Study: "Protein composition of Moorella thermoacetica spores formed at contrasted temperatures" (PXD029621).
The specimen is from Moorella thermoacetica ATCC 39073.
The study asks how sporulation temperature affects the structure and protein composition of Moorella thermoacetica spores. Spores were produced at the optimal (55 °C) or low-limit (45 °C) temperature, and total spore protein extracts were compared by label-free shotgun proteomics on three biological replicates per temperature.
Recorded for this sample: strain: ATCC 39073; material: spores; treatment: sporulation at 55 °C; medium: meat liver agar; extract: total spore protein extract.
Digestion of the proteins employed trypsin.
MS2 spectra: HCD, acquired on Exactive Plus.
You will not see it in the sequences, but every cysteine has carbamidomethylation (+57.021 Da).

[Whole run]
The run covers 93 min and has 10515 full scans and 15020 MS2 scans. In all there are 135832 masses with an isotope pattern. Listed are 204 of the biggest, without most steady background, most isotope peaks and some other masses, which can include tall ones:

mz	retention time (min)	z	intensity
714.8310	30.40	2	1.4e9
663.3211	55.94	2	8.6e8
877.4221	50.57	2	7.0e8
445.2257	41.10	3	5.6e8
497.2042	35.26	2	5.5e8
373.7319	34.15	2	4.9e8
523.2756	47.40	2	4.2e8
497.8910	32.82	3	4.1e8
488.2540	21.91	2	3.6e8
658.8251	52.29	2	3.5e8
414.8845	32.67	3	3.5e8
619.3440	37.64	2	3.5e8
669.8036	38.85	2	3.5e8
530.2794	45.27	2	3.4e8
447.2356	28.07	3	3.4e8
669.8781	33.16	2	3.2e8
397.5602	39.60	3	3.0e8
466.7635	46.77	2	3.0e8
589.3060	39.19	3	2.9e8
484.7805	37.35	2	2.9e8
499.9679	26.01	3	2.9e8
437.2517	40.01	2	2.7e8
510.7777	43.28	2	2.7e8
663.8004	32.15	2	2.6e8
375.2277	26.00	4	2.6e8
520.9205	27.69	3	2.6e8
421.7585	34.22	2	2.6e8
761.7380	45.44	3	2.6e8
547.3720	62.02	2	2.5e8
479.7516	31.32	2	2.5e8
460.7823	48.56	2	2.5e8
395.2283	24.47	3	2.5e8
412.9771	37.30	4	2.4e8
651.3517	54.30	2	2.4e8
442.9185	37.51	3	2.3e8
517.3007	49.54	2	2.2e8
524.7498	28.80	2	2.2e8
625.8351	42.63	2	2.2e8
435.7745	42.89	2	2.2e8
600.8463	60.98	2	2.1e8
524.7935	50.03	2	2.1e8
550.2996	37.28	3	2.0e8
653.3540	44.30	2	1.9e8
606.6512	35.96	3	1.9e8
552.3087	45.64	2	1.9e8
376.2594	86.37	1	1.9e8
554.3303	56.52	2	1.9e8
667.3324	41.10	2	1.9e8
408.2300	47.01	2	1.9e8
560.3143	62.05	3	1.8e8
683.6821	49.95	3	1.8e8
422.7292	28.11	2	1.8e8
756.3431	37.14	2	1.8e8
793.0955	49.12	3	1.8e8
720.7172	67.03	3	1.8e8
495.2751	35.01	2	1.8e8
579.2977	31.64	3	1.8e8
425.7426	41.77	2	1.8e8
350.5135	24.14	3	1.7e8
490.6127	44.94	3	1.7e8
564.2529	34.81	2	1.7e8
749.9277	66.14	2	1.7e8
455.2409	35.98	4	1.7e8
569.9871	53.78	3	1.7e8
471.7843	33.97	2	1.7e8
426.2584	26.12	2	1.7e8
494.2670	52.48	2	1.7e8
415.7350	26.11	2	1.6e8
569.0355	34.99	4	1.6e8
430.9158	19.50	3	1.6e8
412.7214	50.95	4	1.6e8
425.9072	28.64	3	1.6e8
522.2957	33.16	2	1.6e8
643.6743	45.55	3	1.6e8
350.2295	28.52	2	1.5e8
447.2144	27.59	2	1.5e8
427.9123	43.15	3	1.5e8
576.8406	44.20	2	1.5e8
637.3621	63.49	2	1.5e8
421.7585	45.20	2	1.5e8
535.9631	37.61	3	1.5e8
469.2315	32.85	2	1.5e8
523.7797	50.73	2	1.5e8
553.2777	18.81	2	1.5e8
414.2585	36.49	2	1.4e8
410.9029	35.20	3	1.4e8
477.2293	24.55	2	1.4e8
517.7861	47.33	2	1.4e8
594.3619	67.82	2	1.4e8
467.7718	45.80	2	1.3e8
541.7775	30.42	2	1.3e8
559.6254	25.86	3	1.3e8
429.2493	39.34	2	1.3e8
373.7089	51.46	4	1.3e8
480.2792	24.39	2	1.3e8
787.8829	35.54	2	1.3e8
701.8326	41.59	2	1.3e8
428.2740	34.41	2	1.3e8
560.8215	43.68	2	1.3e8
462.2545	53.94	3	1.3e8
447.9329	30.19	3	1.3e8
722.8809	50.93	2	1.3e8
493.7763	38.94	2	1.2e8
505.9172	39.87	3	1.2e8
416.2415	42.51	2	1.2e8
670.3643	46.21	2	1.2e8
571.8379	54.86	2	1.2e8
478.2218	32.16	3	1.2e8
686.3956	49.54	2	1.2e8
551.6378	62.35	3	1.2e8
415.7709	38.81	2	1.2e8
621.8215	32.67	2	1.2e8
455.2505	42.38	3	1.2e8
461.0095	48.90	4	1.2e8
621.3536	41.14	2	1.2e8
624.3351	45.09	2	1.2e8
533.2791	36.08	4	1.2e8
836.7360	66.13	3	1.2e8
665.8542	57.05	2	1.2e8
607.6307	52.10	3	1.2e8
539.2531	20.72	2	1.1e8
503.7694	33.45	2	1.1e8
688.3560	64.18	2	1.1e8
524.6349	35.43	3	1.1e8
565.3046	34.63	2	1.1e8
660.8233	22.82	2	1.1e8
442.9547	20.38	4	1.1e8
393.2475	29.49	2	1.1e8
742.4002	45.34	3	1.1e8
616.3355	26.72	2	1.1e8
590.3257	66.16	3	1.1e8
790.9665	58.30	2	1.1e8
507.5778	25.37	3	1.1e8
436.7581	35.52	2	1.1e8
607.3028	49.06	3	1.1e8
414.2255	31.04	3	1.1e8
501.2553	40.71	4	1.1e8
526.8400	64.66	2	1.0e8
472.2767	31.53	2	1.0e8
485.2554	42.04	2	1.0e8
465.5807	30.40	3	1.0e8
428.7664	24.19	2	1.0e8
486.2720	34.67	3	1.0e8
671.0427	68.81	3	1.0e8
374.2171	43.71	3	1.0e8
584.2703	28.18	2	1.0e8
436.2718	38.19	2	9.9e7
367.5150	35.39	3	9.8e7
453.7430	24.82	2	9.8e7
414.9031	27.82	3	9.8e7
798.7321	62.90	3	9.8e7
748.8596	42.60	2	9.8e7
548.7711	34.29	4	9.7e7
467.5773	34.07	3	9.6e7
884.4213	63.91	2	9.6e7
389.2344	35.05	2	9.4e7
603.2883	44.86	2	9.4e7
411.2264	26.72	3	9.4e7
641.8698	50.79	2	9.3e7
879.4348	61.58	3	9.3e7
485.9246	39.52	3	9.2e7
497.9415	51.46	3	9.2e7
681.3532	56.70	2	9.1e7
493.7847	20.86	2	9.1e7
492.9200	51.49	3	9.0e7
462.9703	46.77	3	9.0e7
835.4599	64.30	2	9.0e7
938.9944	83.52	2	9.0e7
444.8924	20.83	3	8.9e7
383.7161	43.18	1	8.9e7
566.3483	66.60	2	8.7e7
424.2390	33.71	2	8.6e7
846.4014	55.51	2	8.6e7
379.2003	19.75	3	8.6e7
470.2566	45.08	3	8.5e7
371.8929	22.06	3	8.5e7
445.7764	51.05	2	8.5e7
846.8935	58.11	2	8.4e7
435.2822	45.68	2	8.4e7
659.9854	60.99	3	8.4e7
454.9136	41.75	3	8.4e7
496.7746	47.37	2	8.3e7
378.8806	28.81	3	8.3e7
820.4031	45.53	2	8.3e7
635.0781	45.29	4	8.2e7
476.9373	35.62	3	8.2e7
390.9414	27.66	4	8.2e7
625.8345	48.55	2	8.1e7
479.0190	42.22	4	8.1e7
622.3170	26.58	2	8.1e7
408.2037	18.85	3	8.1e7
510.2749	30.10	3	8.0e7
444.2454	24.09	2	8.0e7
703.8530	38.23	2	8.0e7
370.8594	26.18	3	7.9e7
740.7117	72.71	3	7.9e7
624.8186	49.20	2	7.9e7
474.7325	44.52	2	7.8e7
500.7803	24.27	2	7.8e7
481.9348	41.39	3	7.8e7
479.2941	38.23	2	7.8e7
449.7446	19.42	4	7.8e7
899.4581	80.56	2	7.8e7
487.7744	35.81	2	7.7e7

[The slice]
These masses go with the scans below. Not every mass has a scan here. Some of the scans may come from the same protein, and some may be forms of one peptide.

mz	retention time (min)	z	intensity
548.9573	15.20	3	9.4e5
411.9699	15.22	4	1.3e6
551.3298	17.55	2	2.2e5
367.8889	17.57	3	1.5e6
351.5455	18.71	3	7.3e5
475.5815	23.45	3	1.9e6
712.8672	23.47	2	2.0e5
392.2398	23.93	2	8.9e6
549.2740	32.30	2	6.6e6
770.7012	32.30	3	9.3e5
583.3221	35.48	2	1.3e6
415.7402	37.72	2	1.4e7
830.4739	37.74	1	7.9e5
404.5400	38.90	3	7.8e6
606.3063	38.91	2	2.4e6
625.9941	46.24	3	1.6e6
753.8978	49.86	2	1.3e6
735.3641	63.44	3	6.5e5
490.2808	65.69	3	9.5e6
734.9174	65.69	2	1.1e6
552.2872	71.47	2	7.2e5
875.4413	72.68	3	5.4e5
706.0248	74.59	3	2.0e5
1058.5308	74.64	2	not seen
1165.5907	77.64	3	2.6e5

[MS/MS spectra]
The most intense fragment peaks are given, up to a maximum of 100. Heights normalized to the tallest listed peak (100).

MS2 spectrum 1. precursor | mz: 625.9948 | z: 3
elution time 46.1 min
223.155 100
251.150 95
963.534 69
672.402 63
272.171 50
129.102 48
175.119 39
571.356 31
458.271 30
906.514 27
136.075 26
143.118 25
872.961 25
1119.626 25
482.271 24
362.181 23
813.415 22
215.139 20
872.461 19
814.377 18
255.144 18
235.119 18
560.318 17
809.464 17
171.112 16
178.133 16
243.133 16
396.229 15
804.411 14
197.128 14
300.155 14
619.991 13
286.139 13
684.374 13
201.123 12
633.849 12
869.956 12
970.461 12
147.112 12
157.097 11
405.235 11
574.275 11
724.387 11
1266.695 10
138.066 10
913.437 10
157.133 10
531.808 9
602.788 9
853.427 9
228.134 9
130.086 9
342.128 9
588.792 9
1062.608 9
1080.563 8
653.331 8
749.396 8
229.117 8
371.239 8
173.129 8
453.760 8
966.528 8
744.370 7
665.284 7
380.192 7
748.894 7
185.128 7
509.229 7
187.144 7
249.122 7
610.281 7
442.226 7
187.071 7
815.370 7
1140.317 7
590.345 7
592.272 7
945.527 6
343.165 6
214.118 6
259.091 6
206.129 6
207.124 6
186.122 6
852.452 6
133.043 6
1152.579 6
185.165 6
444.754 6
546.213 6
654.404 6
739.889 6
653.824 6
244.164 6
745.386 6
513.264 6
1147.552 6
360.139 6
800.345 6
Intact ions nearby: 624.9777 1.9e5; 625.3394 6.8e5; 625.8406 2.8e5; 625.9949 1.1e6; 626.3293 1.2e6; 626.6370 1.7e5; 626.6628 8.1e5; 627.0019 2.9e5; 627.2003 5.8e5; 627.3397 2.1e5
Top hit: HLEETFGVGPHTISVPR
Chance of being right: 99%
Protein: Iron-only hydrogenase maturation protein HydG (Moth_1734, Q2RHQ4)
Identified fragments: 129.102 internal GV-CO; 157.097 internal GV; 173.129 internal IS-CO; 175.119 y1+; 186.122 y3++; 187.144 internal TI-CO; 197.128 internal VP; 201.123 internal IS; 207.124 internal PH-CO; 214.118 internal GVG; 215.139 internal TI; 223.155 a2+; 235.119 internal PH; 243.133 internal LE; 249.122 internal TF; 251.150 b2+; 255.144 y2-NH3+; 259.091 internal EE; 272.171 y2+; 342.128 internal EET-H2O; 360.139 internal EET; 362.181 b3-H2O+; 371.239 y3+; 380.192 b3+; 396.229 y7-H2O++; 405.235 y7++; 444.754 y8-H2O++; 453.760 y8++; 458.271 y4+; 482.271 y9++; 509.229 b4+; 531.808 y10++; 560.318 y11++; 571.356 y5+; 592.272 b5-H2O+; 602.788 b11++; 610.281 b5+; 619.991 parent-H2O+++; 633.849 y12++; 672.402 y6+; 684.374 y13++; 739.889 y14-H2O++; 744.370 b14-H2O++; 748.894 y14++; 749.396 y14++ isotope; 804.411 y15-H2O++; 809.464 y7+; 813.415 y15++; 814.377 b7+; 869.956 y16++; 906.514 y8+; 913.437 b8+; 945.527 y9-H2O+; 963.534 y9+; 970.461 b9+; 1062.608 y10+; 1119.626 y11+; 1266.695 y12+

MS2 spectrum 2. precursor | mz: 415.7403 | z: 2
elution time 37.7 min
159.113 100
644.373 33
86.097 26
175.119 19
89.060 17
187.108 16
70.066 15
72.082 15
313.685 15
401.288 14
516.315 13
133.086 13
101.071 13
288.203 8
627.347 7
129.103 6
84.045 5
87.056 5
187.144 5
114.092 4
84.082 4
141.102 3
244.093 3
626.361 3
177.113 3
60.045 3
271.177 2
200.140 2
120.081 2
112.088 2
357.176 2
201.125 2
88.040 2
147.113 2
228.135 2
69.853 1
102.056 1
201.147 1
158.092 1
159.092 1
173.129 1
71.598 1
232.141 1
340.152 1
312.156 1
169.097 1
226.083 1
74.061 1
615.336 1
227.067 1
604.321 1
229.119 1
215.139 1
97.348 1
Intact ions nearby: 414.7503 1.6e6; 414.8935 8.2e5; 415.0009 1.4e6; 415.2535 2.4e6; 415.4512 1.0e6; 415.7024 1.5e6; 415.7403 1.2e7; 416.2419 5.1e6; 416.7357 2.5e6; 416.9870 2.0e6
Top hit: SVQDILR
Chance of being right: 99%
Protein: Uncharacterized protein (Moth_0317, Q2RLN8)
Identified fragments: 60.045 a1+; 72.082 immonium V; 84.045 immonium Q-NH3; 86.097 immonium L/I; 88.040 immonium D; 101.071 immonium Q; 112.088 immonium R-NH3; 158.092 y1-NH3+; 159.113 a2+; 169.097 b2-H2O+; 175.119 y1+; 187.108 b2+; 200.140 internal VQ-CO; 201.125 internal DI-CO; 228.135 internal VQ; 229.119 internal DI; 244.093 internal QD; 271.177 y2-NH3+; 288.203 y2+; 313.685 y5-H2O++; 357.176 internal QDI; 401.288 y3+; 516.315 y4+; 626.361 y5-H2O+; 627.347 y5-NH3+; 644.373 y5+

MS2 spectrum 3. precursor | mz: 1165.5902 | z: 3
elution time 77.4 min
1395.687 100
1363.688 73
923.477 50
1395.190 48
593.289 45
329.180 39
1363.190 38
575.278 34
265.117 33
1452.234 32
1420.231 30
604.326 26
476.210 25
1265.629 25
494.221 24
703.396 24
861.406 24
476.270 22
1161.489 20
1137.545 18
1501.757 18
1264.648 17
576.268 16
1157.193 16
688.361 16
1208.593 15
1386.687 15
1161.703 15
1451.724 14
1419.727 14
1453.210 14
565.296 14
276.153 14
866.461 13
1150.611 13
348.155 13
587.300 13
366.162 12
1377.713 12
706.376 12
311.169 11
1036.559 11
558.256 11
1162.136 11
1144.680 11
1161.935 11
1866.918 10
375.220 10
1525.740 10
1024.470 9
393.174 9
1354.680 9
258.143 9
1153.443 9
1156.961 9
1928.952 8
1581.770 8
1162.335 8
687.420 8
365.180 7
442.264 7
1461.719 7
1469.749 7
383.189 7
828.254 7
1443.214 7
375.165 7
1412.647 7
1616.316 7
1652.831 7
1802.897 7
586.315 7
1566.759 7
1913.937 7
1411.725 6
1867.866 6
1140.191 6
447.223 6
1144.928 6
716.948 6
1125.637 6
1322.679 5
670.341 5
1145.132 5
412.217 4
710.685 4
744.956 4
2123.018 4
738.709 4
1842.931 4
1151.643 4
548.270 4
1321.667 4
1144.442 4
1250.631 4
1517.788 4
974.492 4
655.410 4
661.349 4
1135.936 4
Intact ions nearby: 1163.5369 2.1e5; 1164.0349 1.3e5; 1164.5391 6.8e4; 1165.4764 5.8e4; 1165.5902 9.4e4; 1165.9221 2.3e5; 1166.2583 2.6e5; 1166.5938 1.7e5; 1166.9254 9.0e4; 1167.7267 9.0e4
Top hit: TYTQVIPYTDRLDYLAGM(ox)LNNLGYVQTVEK
Chance of being right: 99%
Protein: NADH-quinone oxidoreductase subunit D (nuoD, Q2RJU4)
Identified fragments: 258.143 y2-H2O+; 265.117 b2+; 276.153 y2+; 311.169 internal TQV-H2O; 329.180 internal TQV; 348.155 b3-H2O+; 366.162 b3+; 375.165 internal M(ox)LN; 375.220 y3+; 393.174 internal YTQ; 442.264 internal TQVI; 476.210 b4-H2O+; 476.270 y4+; 494.221 b4+; 565.296 a5+; 575.278 b5-H2O+; 576.268 b5-NH3+; 586.315 y5-H2O+; 587.300 y5-NH3+; 593.289 b5+; 604.326 y5+; 688.361 b6-H2O+; 703.396 y6+; 706.376 b6+; 866.461 y7+; 923.477 y8+; 1036.559 y9+; 1150.611 y10+; 1264.648 y11+; 1321.667 b11-NH3+; 1322.679 b11-NH3+ isotope; 1363.190 y24-CH4SO++; 1363.688 y24-CH4SO++ isotope; 1377.713 y12+; 1386.687 y24-NH3++; 1395.190 y24++; 1395.687 y24++ isotope; 1443.214 y25-NH3++; 1451.724 b12+; 1501.757 b26-NH3++; 1517.788 y14-CH4SO+; 1566.759 b13+; 1581.770 y14+; 1652.831 y15+; 1842.931 b15+; 1913.937 b16+; 1928.952 y17+

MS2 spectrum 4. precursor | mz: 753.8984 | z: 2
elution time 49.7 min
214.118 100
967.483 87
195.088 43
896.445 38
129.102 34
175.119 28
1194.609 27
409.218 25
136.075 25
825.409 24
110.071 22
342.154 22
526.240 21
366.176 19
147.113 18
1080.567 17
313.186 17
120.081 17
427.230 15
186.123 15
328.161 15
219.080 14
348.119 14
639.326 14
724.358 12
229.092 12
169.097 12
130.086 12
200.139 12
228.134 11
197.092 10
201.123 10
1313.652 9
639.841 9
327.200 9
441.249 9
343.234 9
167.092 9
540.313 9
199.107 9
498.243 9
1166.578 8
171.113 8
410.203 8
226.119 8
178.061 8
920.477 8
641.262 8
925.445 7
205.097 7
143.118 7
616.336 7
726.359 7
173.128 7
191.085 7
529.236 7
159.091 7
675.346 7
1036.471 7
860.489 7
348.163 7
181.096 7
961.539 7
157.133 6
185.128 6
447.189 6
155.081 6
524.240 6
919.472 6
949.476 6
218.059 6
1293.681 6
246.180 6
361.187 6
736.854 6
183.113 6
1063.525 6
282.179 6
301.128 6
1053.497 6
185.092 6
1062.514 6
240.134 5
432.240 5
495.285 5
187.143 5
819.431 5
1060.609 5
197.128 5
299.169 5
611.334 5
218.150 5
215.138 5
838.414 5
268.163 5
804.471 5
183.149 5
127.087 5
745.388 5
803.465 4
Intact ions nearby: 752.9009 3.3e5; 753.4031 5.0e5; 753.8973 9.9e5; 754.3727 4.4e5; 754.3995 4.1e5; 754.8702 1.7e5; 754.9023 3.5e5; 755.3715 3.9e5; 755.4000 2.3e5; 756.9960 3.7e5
Top hit: VNVNIAATTVDAYR
Chance of being right: 99%
Protein: Iron-only hydrogenase maturation protein HydG (Moth_1734, Q2RHQ4)
Identified fragments: 136.075 immonium Y; 157.133 internal IA-CO; 173.128 internal TV-CO; 175.119 y1+; 183.113 internal TV-H2O; 185.128 internal IA; 186.123 a2+; 197.092 b2-NH3+; 200.139 internal NI-CO; 201.123 internal TV; 214.118 b2+; 228.134 internal NI; 299.169 internal NIA; 313.186 b3+; 327.200 internal VNI; 328.161 internal NVN; 409.218 y3+; 410.203 b4-NH3+; 427.230 b4+; 540.313 b5+; 724.358 y6+; 745.388 parent-NH3++; 825.409 y7+; 896.445 y8+; 949.476 y9-H2O+; 967.483 y9+; 1080.567 y10+; 1194.609 y11+; 1293.681 y12+

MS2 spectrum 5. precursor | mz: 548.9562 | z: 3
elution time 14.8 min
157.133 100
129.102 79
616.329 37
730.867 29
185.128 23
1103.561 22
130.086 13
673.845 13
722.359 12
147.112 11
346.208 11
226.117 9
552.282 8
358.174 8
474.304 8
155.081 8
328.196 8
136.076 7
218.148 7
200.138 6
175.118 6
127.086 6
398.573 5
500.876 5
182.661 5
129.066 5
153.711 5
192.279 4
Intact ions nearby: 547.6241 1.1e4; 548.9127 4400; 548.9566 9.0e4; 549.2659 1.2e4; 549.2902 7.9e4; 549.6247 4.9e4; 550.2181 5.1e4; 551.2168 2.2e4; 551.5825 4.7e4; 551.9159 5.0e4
Top hit: AINDKGSENEIKQAK
Chance of being right: 99%
Protein: Uncharacterized protein (Moth_0317, Q2RLN8)
Identified fragments: 129.102 y1-H2O+; 130.086 y1-NH3+; 147.112 y1+; 157.133 a2+; 185.128 b2+; 200.138 y2-H2O+; 218.148 y2+; 328.196 y3-H2O+; 346.208 y3+; 474.304 y4+; 552.282 y10++; 616.329 y11++; 673.845 y12++; 722.359 y13-NH3++; 730.867 y13++; 1103.561 y10+

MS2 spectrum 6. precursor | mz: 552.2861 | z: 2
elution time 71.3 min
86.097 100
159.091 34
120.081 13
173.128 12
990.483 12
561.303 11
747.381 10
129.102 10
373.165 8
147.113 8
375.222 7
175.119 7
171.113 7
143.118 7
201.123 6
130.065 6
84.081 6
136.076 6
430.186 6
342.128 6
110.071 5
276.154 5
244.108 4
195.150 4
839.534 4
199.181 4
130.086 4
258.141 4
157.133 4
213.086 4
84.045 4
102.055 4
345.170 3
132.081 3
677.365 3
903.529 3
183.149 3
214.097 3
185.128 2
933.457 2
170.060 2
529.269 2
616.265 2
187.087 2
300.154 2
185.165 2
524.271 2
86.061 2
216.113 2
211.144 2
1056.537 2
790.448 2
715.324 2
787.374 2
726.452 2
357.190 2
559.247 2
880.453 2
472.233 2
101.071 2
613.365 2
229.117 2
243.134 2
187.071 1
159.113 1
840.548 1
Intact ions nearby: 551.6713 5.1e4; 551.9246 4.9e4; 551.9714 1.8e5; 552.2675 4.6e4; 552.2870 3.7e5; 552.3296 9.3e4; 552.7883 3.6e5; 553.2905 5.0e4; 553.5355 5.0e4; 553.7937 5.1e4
Top hit: IGWWWVEK
Chance of being right: 99%
Protein: CRISPR-associated protein CXXC-CXXC domain-containing protein (Moth_1732, Q2RHQ6)
Identified fragments: 84.045 immonium E-H2O; 84.081 immonium K-NH3; 86.097 immonium L/I; 102.055 immonium E; 129.102 y1-H2O+; 130.086 y1-NH3+; 143.118 a2+; 147.113 y1+; 159.091 immonium W; 171.113 b2+; 201.123 internal VE-CO; 216.113 internal GW-CO; 229.117 internal VE; 244.108 internal GW; 258.141 y2-H2O+; 276.154 y2+; 345.170 internal WW-CO; 357.190 b3+; 373.165 internal WW; 375.222 y3+; 430.186 internal GWW; 472.233 internal WWV; 559.247 internal WWW; 561.303 y4+; 616.265 internal GWWW; 747.381 y5+; 933.457 y6+; 990.483 y7+

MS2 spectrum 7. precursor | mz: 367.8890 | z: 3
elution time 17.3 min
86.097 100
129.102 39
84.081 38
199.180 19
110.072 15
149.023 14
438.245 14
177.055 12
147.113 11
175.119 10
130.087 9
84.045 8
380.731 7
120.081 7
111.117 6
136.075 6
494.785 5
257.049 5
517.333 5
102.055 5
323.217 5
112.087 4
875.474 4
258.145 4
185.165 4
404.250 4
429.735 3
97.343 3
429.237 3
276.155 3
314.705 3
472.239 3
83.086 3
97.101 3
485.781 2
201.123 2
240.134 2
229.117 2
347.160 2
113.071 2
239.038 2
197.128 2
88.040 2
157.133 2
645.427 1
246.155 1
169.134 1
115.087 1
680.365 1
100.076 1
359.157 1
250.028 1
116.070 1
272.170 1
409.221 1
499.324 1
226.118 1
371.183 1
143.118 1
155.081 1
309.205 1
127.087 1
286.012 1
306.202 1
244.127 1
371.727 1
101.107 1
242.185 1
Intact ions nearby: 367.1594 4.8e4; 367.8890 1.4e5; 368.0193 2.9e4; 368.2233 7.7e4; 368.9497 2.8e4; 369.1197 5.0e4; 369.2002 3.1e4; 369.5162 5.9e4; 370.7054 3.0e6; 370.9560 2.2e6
Top hit: LIDDKIKEK
Chance of being right: 99%
Protein: Uncharacterized protein (Moth_0317, Q2RLN8)
Identified fragments: 84.045 immonium E-H2O; 84.081 immonium K-NH3; 86.097 immonium L/I; 88.040 immonium D; 101.107 immonium K; 102.055 immonium E; 129.102 y1-H2O+; 130.087 y1-NH3+; 147.113 y1+; 199.180 a2+; 201.123 internal ID-CO; 229.117 internal ID; 242.185 internal KI; 244.127 internal DK; 258.145 y2-H2O+; 276.155 y2+; 314.705 y5-NH3++; 323.217 y5++; 359.157 internal DDK; 371.727 y6-H2O++; 380.731 y6++; 404.250 y3+; 429.237 y7-H2O++; 429.735 y7-NH3++; 438.245 y7++; 472.239 internal IDDK; 485.781 y8-H2O++; 494.785 y8++; 499.324 y4-H2O+; 517.333 y4+; 645.427 y5+; 875.474 y7+

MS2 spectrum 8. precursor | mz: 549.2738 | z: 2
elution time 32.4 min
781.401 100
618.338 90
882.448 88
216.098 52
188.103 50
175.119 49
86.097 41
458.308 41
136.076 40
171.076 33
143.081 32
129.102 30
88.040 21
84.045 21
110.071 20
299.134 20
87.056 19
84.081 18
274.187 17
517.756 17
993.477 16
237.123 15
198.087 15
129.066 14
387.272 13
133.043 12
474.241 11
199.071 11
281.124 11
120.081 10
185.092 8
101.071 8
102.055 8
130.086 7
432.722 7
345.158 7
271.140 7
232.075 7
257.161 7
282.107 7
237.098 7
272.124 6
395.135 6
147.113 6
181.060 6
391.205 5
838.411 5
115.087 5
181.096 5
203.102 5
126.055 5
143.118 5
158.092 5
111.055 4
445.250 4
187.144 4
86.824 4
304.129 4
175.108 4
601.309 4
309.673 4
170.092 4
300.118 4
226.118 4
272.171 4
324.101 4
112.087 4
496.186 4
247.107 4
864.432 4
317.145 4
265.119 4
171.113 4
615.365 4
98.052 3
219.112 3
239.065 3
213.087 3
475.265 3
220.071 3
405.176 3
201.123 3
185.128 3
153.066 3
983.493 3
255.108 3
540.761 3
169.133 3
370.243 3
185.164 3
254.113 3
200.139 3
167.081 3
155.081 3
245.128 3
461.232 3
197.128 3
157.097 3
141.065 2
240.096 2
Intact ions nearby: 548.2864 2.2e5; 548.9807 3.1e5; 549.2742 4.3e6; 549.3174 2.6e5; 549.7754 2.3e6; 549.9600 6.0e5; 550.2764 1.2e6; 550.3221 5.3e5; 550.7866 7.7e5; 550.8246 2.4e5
Top hit: NTTYCAIVR
Chance of being right: 99%
Protein: Uncharacterized protein (Moth_0317, Q2RLN8)
Identified fragments: 86.097 immonium L/I; 87.056 a1+; 112.087 immonium R-NH3; 133.043 immonium C(cam); 136.076 immonium Y; 158.092 y1-NH3+; 175.108 internal TT-CO; 175.119 y1+; 185.092 internal TT-H2O; 185.128 internal AI; 188.103 a2+; 198.087 b2-H2O+; 199.071 b2-NH3+; 203.102 internal TT; 216.098 b2+; 232.075 internal CA; 237.123 internal TY-CO; 247.107 internal TY-H2O; 257.161 y2-NH3+; 265.119 internal TY; 274.187 y2+; 299.134 b3-H2O+; 300.118 b3-NH3+; 309.673 y5++; 317.145 b3+; 324.101 internal YC; 345.158 internal CAI; 370.243 y3-NH3+; 387.272 y3+; 391.205 y6++; 395.135 internal YCA; 432.722 y7-H2O++; 458.308 y4+; 496.186 internal TYCA; 540.761 parent-NH3++; 601.309 y5-NH3+; 618.338 y5+; 781.401 y6+; 864.432 y7-H2O+; 882.448 y7+; 983.493 y8+

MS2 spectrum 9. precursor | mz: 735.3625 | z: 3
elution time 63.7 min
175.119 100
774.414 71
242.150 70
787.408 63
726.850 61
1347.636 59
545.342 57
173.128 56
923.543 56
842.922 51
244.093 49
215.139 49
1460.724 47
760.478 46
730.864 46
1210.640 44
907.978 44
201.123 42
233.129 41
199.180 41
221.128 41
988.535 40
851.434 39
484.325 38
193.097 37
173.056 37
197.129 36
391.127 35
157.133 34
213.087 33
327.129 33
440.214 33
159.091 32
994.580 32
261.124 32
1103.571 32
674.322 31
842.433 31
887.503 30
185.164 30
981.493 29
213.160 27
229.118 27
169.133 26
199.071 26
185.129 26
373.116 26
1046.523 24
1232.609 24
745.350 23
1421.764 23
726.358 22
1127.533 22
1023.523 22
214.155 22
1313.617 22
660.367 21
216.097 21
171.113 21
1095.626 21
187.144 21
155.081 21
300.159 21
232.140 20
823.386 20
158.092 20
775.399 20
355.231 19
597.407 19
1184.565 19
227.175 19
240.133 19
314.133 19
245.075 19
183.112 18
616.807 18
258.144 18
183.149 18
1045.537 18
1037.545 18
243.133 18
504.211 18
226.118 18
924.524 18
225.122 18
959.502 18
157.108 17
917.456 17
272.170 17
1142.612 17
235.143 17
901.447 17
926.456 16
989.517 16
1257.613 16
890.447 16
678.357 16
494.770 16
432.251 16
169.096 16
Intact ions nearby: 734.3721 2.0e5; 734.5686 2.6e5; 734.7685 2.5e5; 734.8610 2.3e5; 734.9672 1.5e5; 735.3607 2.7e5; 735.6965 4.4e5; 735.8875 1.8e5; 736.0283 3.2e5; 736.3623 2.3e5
Top hit: NGAM(ox)LQIIDEDTLNDLREK
Chance of being right: 90%
Protein: Uncharacterized protein (Moth_0317, Q2RLN8)
Identified fragments: 258.144 y2-H2O+; 355.231 internal LQI; 373.116 b4-NH3+; 432.251 y3+; 494.770 y8++; 545.342 y4+; 616.807 y10++; 660.367 y5+; 674.322 y11++; 726.358 b7-H2O+; 730.864 y12++; 774.414 y6+; 787.408 y13++; 842.433 y14-H2O++; 842.922 y14-NH3++; 851.434 y14++; 887.503 y7+; 907.978 y15++; 981.493 y16++; 988.535 y8+; 1045.537 y18++; 1103.571 y9+; 1232.609 y10+; 1347.636 y11+; 1460.724 y12+

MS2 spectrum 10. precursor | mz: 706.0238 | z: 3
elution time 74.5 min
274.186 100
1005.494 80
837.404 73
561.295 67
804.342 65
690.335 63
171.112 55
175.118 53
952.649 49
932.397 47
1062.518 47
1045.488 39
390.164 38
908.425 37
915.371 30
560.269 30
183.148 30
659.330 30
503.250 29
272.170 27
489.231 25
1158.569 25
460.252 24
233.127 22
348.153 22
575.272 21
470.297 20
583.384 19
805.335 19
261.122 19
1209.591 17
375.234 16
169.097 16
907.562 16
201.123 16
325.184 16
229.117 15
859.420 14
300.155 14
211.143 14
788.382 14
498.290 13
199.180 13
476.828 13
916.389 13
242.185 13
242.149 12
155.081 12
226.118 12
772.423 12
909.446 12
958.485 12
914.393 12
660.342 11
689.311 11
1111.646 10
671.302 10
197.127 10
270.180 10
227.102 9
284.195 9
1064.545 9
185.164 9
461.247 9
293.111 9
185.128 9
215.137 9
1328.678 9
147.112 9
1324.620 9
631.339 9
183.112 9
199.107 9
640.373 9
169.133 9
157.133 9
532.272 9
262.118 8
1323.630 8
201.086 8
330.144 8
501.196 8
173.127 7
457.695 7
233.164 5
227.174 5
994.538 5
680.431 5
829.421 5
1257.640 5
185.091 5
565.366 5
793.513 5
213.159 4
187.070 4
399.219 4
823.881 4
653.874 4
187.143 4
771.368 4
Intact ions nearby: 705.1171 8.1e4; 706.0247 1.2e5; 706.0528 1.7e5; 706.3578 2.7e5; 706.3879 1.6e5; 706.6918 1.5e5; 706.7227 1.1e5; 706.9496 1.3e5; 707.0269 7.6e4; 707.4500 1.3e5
Top hit: GLEPYEVAVLLQNDDADVR
Chance of being right: 99%
Protein: Iron-only hydrogenase maturation protein HydG (Moth_1734, Q2RHQ4)
Identified fragments: 171.112 b2+; 175.118 y1+; 270.180 internal VAV; 274.186 y2+; 284.195 internal AVL; 300.155 b3+; 390.164 internal EPY; 399.219 internal EVAV; 457.695 y8-H2O++; 460.252 y4+; 489.231 internal PYEV; 503.250 internal LEPY; 532.272 a5+; 560.269 b5+; 575.272 y5+; 671.302 b6-H2O+; 689.311 b6+; 788.382 b7+; 804.342 y7+; 859.420 b8+; 914.393 y8-H2O+; 915.371 y8-NH3+; 932.397 y8+; 958.485 b9+; 1045.488 y9+; 1158.569 y10+; 1257.640 y11+; 1328.678 y12+
Apparently also in the isolation window: IKLDLPINFGPAFEGESIR, 3+, precursor 706.05. Ions: 242.185 b2+; 375.234 y3+; 470.297 b4+; 561.295 y5+; 680.431 b6+; 690.335 y6+; 793.513 b7+; 837.404 y7+; 907.562 b8+; 1005.494 y9+; 1062.518 y10+; 1111.646 b10+; 1209.591 y11+; 1323.630 y12+

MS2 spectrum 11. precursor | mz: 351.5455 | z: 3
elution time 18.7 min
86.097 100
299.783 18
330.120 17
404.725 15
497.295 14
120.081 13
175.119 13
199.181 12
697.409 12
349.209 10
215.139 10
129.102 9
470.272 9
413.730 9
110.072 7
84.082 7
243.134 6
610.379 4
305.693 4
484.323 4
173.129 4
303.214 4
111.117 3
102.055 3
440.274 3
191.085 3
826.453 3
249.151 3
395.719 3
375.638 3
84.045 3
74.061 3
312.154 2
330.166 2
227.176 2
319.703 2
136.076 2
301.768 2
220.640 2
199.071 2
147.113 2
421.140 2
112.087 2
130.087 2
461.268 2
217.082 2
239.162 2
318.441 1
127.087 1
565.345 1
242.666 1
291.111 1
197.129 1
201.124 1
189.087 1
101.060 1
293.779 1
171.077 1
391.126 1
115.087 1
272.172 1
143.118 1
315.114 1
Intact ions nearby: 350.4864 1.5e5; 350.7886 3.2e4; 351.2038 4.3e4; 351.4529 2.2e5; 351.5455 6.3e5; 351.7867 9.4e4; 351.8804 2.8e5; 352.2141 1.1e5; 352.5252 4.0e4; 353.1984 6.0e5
Top hit: ILESLGHKR
Chance of being right: 99%
Protein: Iron-only hydrogenase maturation protein HydG (Moth_1734, Q2RHQ4)
Identified fragments: 84.045 immonium E-H2O; 84.082 immonium K-NH3; 86.097 immonium L/I; 102.055 immonium E; 110.072 immonium H; 112.087 immonium R-NH3; 173.129 internal SL-CO; 175.119 y1+; 189.087 internal ES-CO; 199.071 internal ES-H2O; 199.181 a2+; 201.124 internal SL; 215.139 internal LE-CO; 217.082 internal ES; 220.640 y3++; 227.176 b2+; 243.134 internal LE; 249.151 y4++; 303.214 y2+; 305.693 y5++; 312.154 internal LES-H2O; 330.166 internal LES; 349.209 y6++; 404.725 y7-H2O++; 413.730 y7++; 440.274 y3+; 461.268 y8-H2O++; 470.272 y8++; 497.295 y4+; 610.379 y5+; 697.409 y6+; 826.453 y7+

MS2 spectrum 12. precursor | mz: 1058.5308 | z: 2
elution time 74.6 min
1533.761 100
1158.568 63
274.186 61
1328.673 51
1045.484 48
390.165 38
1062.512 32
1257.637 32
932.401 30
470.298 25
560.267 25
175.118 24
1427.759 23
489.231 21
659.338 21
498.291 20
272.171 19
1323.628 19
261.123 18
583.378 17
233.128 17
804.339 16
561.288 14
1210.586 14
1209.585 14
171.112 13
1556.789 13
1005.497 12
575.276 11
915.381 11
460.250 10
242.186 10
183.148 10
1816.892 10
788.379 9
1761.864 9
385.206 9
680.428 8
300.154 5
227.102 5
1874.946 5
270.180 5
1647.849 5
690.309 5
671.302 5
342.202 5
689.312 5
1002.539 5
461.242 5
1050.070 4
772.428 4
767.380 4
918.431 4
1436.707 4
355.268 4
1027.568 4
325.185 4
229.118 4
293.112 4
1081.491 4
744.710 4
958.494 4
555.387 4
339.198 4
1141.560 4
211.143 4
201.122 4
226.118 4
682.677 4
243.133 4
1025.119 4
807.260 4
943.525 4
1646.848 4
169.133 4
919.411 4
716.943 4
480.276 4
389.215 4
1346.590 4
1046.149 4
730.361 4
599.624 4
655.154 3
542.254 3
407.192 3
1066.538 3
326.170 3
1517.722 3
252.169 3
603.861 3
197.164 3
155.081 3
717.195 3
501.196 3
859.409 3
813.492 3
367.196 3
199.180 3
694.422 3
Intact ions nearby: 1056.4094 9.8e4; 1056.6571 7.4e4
Same neutral mass as scan 10, in a different charge state and at about the same time. The peaks in common include that scan's y4+, y5+, y7+, y8+, y9+, y10+, y11+ and y12+.
Top hit: GLEPYEVAVLLQNDDADVR
Chance of being right: 99%
Protein: Iron-only hydrogenase maturation protein HydG (Moth_1734, Q2RHQ4)
Identified fragments: 171.112 b2+; 175.118 y1+; 201.122 internal EV-CO; 227.102 internal EP; 229.118 internal EV; 233.128 internal PY-CO; 243.133 internal LE; 261.123 internal PY; 270.180 internal VAV; 274.186 y2+; 293.112 internal YE; 300.154 b3+; 389.215 y3+; 390.165 internal EPY; 460.250 y4+; 489.231 internal PYEV; 542.254 b5-H2O+; 560.267 b5+; 575.276 y5+; 659.338 internal PYEVAV; 671.302 b6-H2O+; 689.312 b6+; 690.309 y6+; 788.379 b7+; 804.339 y7+; 859.409 b8+; 915.381 y8-NH3+; 932.401 y8+; 958.494 b9+; 1045.484 y9+; 1158.568 y10+; 1257.637 y11+; 1328.673 y12+; 1556.789 y14+; 1816.892 y16+
Apparently also in the isolation window: IKLDLPINFGPAFEGESIR, 2+, precursor 1058.58. Ions: 242.186 b2+; 355.268 b3+; 470.298 b4+; 583.378 b5+; 680.428 b6+; 1005.497 y9+; 1062.512 y10+; 1209.585 y11+; 1323.628 y12+; 1436.707 y13+; 1533.761 y14+; 1646.848 y15+; 1761.864 y16+; 1874.946 y17+

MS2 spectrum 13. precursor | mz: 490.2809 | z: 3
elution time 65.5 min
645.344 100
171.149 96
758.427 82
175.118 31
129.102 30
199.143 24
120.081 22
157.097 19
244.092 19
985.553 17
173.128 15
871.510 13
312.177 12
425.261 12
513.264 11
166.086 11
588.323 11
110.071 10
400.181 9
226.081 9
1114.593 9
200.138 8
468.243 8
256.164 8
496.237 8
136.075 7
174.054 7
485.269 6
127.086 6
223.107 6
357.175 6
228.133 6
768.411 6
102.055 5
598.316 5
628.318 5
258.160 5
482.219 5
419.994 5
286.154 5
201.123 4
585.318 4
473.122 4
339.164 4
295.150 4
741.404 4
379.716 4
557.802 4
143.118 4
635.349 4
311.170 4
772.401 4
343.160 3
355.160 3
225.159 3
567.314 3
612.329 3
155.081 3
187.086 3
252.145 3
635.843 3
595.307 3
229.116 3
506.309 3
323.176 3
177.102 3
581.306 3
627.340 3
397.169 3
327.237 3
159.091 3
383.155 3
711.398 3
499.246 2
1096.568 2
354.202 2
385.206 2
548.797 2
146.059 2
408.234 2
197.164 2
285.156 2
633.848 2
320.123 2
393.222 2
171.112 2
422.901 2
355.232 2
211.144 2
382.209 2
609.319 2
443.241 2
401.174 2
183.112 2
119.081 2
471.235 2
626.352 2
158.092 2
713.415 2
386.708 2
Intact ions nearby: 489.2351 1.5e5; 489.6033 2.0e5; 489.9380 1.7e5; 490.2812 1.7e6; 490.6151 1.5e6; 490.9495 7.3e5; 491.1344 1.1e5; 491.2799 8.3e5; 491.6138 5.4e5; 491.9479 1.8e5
Top hit: VVGVENIIGYLHR
Chance of being right: 99%
Protein: NADH-quinone oxidoreductase subunit D (nuoD, Q2RJU4)
Identified fragments: 102.055 immonium E; 110.071 immonium H; 129.102 internal VG-CO; 136.075 immonium Y; 143.118 internal IG-CO; 157.097 internal VG; 158.092 y1-NH3+; 171.112 internal IG; 171.149 a2+; 175.118 y1+; 199.143 b2+; 200.138 internal NI-CO; 201.123 internal VE-CO; 226.081 internal EN-H2O; 228.133 internal NI; 229.116 internal VE; 244.092 internal EN; 256.164 b3+; 286.154 y4-NH3++; 295.150 y2-NH3+; 312.177 y2+; 323.176 y5++; 327.237 a4+; 339.164 internal ENI-H2O; 343.160 internal VEN; 355.232 b4+; 357.175 internal ENI; 379.716 y6++; 385.206 internal VGVE; 400.181 internal GVEN; 408.234 y3-NH3+; 425.261 y3+; 471.235 internal GYLH; 548.797 y9-H2O++; 557.802 y9++; 588.323 y4+; 598.316 b6+; 628.318 y5-NH3+; 635.843 y11++; 645.344 y5+; 711.398 b7+; 741.404 y6-NH3+; 758.427 y6+; 871.510 y7+; 985.553 y8+; 1114.593 y9+

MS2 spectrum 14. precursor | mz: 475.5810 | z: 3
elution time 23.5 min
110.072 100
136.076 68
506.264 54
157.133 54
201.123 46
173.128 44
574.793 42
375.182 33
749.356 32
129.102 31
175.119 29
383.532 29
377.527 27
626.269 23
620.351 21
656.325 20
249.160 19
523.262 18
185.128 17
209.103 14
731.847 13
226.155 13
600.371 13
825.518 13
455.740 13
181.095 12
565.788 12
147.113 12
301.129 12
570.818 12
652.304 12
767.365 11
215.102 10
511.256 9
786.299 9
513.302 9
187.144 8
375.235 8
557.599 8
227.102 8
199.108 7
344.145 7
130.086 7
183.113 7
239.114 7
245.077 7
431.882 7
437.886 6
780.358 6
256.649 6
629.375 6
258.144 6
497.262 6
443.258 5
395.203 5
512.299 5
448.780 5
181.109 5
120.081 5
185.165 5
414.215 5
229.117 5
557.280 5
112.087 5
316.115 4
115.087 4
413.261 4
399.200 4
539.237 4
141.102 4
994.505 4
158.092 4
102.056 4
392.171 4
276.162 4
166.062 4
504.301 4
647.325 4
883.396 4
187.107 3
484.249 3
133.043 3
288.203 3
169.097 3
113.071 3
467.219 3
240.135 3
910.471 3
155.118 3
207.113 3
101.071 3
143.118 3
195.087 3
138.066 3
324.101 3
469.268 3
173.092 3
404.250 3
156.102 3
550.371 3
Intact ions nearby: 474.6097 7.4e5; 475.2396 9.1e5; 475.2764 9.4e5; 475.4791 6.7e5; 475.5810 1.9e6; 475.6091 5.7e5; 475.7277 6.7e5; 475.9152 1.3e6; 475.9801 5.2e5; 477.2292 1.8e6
Top hit: IYHTLSSYRER
Chance of being right: 99%
Protein: Uncharacterized protein (Moth_0317, Q2RLN8)
Identified fragments: 102.056 immonium E; 110.072 immonium H; 112.087 immonium R-NH3; 136.076 immonium Y; 158.092 y1-NH3+; 175.119 y1+; 249.160 a2+; 383.532 y9+++; 399.200 y6++; 414.215 b3+; 437.886 y10+++; 455.740 y7++; 497.262 y8-H2O++; 506.264 y8++; 565.788 y9-H2O++; 574.793 y9++; 647.325 y10-H2O++; 656.325 y10++; 780.358 y6-NH3+; 910.471 y7+

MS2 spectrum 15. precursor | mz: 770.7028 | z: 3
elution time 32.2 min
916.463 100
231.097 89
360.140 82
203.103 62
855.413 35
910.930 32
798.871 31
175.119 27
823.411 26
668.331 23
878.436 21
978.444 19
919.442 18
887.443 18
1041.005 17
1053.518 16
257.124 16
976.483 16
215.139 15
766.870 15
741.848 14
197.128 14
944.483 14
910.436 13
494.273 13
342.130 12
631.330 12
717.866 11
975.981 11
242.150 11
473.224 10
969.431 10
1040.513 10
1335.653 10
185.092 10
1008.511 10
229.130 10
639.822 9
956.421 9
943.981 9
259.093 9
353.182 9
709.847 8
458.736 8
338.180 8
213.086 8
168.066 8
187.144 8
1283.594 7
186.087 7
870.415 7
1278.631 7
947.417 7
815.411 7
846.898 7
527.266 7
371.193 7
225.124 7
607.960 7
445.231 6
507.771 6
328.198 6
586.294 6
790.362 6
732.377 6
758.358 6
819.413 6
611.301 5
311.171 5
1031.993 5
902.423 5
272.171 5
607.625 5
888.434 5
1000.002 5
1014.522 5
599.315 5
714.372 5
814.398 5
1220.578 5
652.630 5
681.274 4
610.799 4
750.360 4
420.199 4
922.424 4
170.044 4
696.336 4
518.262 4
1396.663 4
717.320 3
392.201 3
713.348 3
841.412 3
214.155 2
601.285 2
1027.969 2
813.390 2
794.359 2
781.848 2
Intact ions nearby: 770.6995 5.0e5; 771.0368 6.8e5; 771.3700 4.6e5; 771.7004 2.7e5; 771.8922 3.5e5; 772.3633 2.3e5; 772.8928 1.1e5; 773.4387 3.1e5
Top hit: TEEIQLNM(ox)GPQHPSTHGVYR
Chance of being right: 99%
Protein: NADH-quinone oxidoreductase subunit D (nuoD, Q2RJU4)
Identified fragments: 175.119 y1+; 185.092 internal PS; 203.103 a2+; 213.086 b2-H2O+; 214.155 internal IQ-CO; 231.097 b2+; 242.150 internal IQ; 259.093 internal EE; 338.180 y2+; 342.130 b3-H2O+; 353.182 internal EIQ-H2O; 360.140 b3+; 371.193 internal EIQ; 420.199 internal GPQH; 445.231 a4+; 458.736 y8++; 473.224 b4+; 494.273 y4+; 518.262 y9-H2O++; 527.266 y9++; 601.285 b5+; 631.330 y5+; 639.822 y11++; 668.331 y12++; 709.847 y13-CH4SO++; 714.372 b6+; 732.377 y6+; 741.848 y13++; 766.870 y14-CH4SO++; 790.362 y14-NH3++; 798.871 y14++; 819.413 y7+; 823.411 y15-CH4SO++; 846.898 y15-NH3++; 855.413 y15++; 887.443 y16-CH4SO++; 910.436 y16-H2O++; 910.930 y16-NH3++; 916.463 y8+; 919.442 y16++; 943.981 y17-CH4SO++; 944.483 y17-CH4SO++ isotope; 975.981 y17++; 976.483 y17++ isotope; 978.444 b18-NH3++; 1008.511 y18-CH4SO++; 1031.993 y18-NH3++; 1040.513 y18++; 1053.518 y9+; 1278.631 y11+; 1335.653 y12+

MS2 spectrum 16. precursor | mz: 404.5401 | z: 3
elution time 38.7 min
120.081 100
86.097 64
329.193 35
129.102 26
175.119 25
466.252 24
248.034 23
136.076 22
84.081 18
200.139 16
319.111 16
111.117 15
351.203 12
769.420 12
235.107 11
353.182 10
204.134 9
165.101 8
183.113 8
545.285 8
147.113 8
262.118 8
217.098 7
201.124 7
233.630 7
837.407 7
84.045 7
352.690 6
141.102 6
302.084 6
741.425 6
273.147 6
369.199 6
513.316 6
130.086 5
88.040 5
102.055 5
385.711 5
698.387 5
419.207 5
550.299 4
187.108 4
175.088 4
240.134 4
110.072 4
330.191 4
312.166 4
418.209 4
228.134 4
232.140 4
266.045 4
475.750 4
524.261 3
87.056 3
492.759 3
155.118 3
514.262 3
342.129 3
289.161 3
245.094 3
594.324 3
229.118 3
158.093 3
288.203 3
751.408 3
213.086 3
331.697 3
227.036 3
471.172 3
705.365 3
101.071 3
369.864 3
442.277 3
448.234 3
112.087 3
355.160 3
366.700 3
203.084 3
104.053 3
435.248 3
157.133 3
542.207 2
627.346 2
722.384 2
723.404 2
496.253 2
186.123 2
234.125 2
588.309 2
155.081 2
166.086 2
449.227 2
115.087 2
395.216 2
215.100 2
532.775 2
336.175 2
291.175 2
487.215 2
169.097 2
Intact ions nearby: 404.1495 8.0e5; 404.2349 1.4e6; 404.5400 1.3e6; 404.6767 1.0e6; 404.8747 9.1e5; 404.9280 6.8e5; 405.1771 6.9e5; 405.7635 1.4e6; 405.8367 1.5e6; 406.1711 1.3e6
Top hit: FNLDQKDFGK
Chance of being right: 99%
Protein: Uncharacterized protein (Moth_0317, Q2RLN8)
Identified fragments: 84.045 immonium Q-NH3; 84.081 immonium K-NH3; 86.097 immonium L/I; 87.056 immonium N; 88.040 immonium D; 101.071 immonium Q; 120.081 immonium F; 129.102 y1-H2O+; 130.086 y1-NH3+; 147.113 y1+; 186.123 y2-H2O+; 187.108 y2-NH3+; 204.134 y2+; 234.125 a2+; 245.094 b2-NH3+; 262.118 b2+; 351.203 y3+; 352.690 y6-H2O++; 353.182 y6-NH3++; 419.207 y7++; 475.750 y8++; 487.215 internal DQKD; 524.261 y9-NH3++; 532.775 y9++; 594.324 y5+; 722.384 y6+; 837.407 y7+
Apparently also in the isolation window: ELRDIAAIPGR, 3+, precursor 404.24. Ions: 175.119 y1+; 232.140 y2+; 329.193 y3+; 442.277 y4+; 513.316 y5+; 514.262 b4+; 627.346 b5+; 698.387 b6+; 769.420 b7+

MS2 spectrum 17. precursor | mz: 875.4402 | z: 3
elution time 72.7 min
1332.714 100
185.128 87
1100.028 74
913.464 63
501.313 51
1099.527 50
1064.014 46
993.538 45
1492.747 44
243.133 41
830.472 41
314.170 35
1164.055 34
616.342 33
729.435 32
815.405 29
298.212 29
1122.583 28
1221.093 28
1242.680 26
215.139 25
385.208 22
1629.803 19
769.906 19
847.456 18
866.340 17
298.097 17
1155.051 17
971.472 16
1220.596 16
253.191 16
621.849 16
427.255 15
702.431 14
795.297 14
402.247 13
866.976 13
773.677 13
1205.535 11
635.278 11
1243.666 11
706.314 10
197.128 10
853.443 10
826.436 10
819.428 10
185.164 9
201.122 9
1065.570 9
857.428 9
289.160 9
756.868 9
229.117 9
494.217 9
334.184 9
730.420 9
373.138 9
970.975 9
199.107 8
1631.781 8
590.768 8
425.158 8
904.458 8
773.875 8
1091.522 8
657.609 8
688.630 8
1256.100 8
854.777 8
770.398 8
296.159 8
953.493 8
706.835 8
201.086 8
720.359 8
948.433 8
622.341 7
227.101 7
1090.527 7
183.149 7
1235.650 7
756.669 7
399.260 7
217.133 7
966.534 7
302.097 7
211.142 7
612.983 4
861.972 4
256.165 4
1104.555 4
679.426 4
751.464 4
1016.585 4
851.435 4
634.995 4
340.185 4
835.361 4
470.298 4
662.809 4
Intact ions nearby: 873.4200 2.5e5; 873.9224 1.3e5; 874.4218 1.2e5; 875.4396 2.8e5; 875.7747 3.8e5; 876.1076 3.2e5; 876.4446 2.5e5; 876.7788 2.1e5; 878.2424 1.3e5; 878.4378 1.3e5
Top hit: LALEAGEDPVHCPLEYTLDVINR
Chance of being right: 99%
Protein: Iron-only hydrogenase maturation protein HydG (Moth_1734, Q2RHQ4)
Identified fragments: 183.149 internal PL-CO; 185.128 b2+; 197.128 internal PV; 201.086 internal EA; 201.122 internal LD-CO; 211.142 internal PL; 215.139 internal TL; 229.117 internal LD; 243.133 internal LE; 289.160 y2+; 296.159 internal ALE-H2O; 298.097 internal HC; 298.212 b3+; 302.097 internal GED; 314.170 internal ALE; 334.184 internal PVH; 340.185 internal PLE; 373.138 internal AGED; 385.208 internal ALEA; 399.260 a4+; 402.247 y3+; 427.255 b4+; 494.217 internal PVHC; 501.313 y4+; 616.342 y5+; 729.435 y6+; 815.405 y13++; 830.472 y7+; 904.458 y15-H2O++; 913.464 y15++; 948.433 b17++; 970.975 y16++; 971.472 y16++ isotope; 993.538 y8+; 1064.014 y18++; 1090.527 y19-H2O++; 1099.527 y19++; 1100.028 y19++ isotope; 1104.555 y9-H2O+; 1122.583 y9+; 1155.051 y20-H2O++; 1164.055 y20++; 1220.596 y21++; 1221.093 y21++ isotope; 1235.650 y10+; 1256.100 y22++; 1332.714 y11+; 1492.747 y12+; 1629.803 y13+; 1631.781 b15+

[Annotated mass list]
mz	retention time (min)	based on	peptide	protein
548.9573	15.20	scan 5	AINDKGSENEIKQAK	Uncharacterized protein (Q2RLN8)
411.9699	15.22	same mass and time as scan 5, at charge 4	AINDKGSENEIKQAK	Uncharacterized protein (Q2RLN8)
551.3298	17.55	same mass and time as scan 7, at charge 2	LIDDKIKEK	Uncharacterized protein (Q2RLN8)
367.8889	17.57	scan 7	LIDDKIKEK	Uncharacterized protein (Q2RLN8)
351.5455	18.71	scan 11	ILESLGHKR	Iron-only hydrogenase maturation protein HydG (Q2RHQ4)
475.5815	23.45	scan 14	IYHTLSSYRER	Uncharacterized protein (Q2RLN8)
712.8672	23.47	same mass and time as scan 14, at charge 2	IYHTLSSYRER	Uncharacterized protein (Q2RLN8)
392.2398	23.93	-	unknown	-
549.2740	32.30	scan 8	NTTYCAIVR	Uncharacterized protein (Q2RLN8)
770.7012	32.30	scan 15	TEEIQLNM(ox)GPQHPSTHGVYR	nuoD
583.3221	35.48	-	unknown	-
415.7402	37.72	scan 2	SVQDILR	Uncharacterized protein (Q2RLN8)
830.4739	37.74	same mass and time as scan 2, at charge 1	SVQDILR	Uncharacterized protein (Q2RLN8)
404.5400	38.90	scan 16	FNLDQKDFGK	Uncharacterized protein (Q2RLN8)
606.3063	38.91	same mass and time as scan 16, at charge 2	FNLDQKDFGK	Uncharacterized protein (Q2RLN8)
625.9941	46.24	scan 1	HLEETFGVGPHTISVPR	Iron-only hydrogenase maturation protein HydG (Q2RHQ4)
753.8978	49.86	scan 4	VNVNIAATTVDAYR	Iron-only hydrogenase maturation protein HydG (Q2RHQ4)
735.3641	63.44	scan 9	NGAM(ox)LQIIDEDTLNDLREK	Uncharacterized protein (Q2RLN8)
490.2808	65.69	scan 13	VVGVENIIGYLHR	nuoD
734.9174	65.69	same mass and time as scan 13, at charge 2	VVGVENIIGYLHR	nuoD
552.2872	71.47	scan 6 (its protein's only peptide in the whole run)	IGWWWVEK	CRISPR-associated protein CXXC-CXXC domain-containing protein (Q2RHQ6) (rests on one peptide)
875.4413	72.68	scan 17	LALEAGEDPVHCPLEYTLDVINR	Iron-only hydrogenase maturation protein HydG (Q2RHQ4)
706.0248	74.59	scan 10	GLEPYEVAVLLQNDDADVR	Iron-only hydrogenase maturation protein HydG (Q2RHQ4)
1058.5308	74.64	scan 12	GLEPYEVAVLLQNDDADVR	Iron-only hydrogenase maturation protein HydG (Q2RHQ4)
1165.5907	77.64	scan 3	TYTQVIPYTDRLDYLAGM(ox)LNNLGYVQTVEK	nuoD

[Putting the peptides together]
- Scans 1, 4, 10, 11, 12 and 17: 5 peptides of Iron-only hydrogenase maturation protein HydG (Moth_1734, Q2RHQ4). These scans cover residues 42-60, 122-153, 167-180 and 256-272 of its 467 residues.
- Scans 2, 5, 7, 8, 9, 14 and 16: 7 peptides of Uncharacterized protein (Moth_0317, Q2RLN8). These scans cover residues 31-66, 71-85, 93-101, 141-149 and 185-195 of its 200 residues.
- Scans 3, 13 and 15: 3 peptides of NADH-quinone oxidoreductase subunit D (nuoD, Q2RJU4). These scans cover residues 10-29, 39-51 and 61-90 of its 371 residues.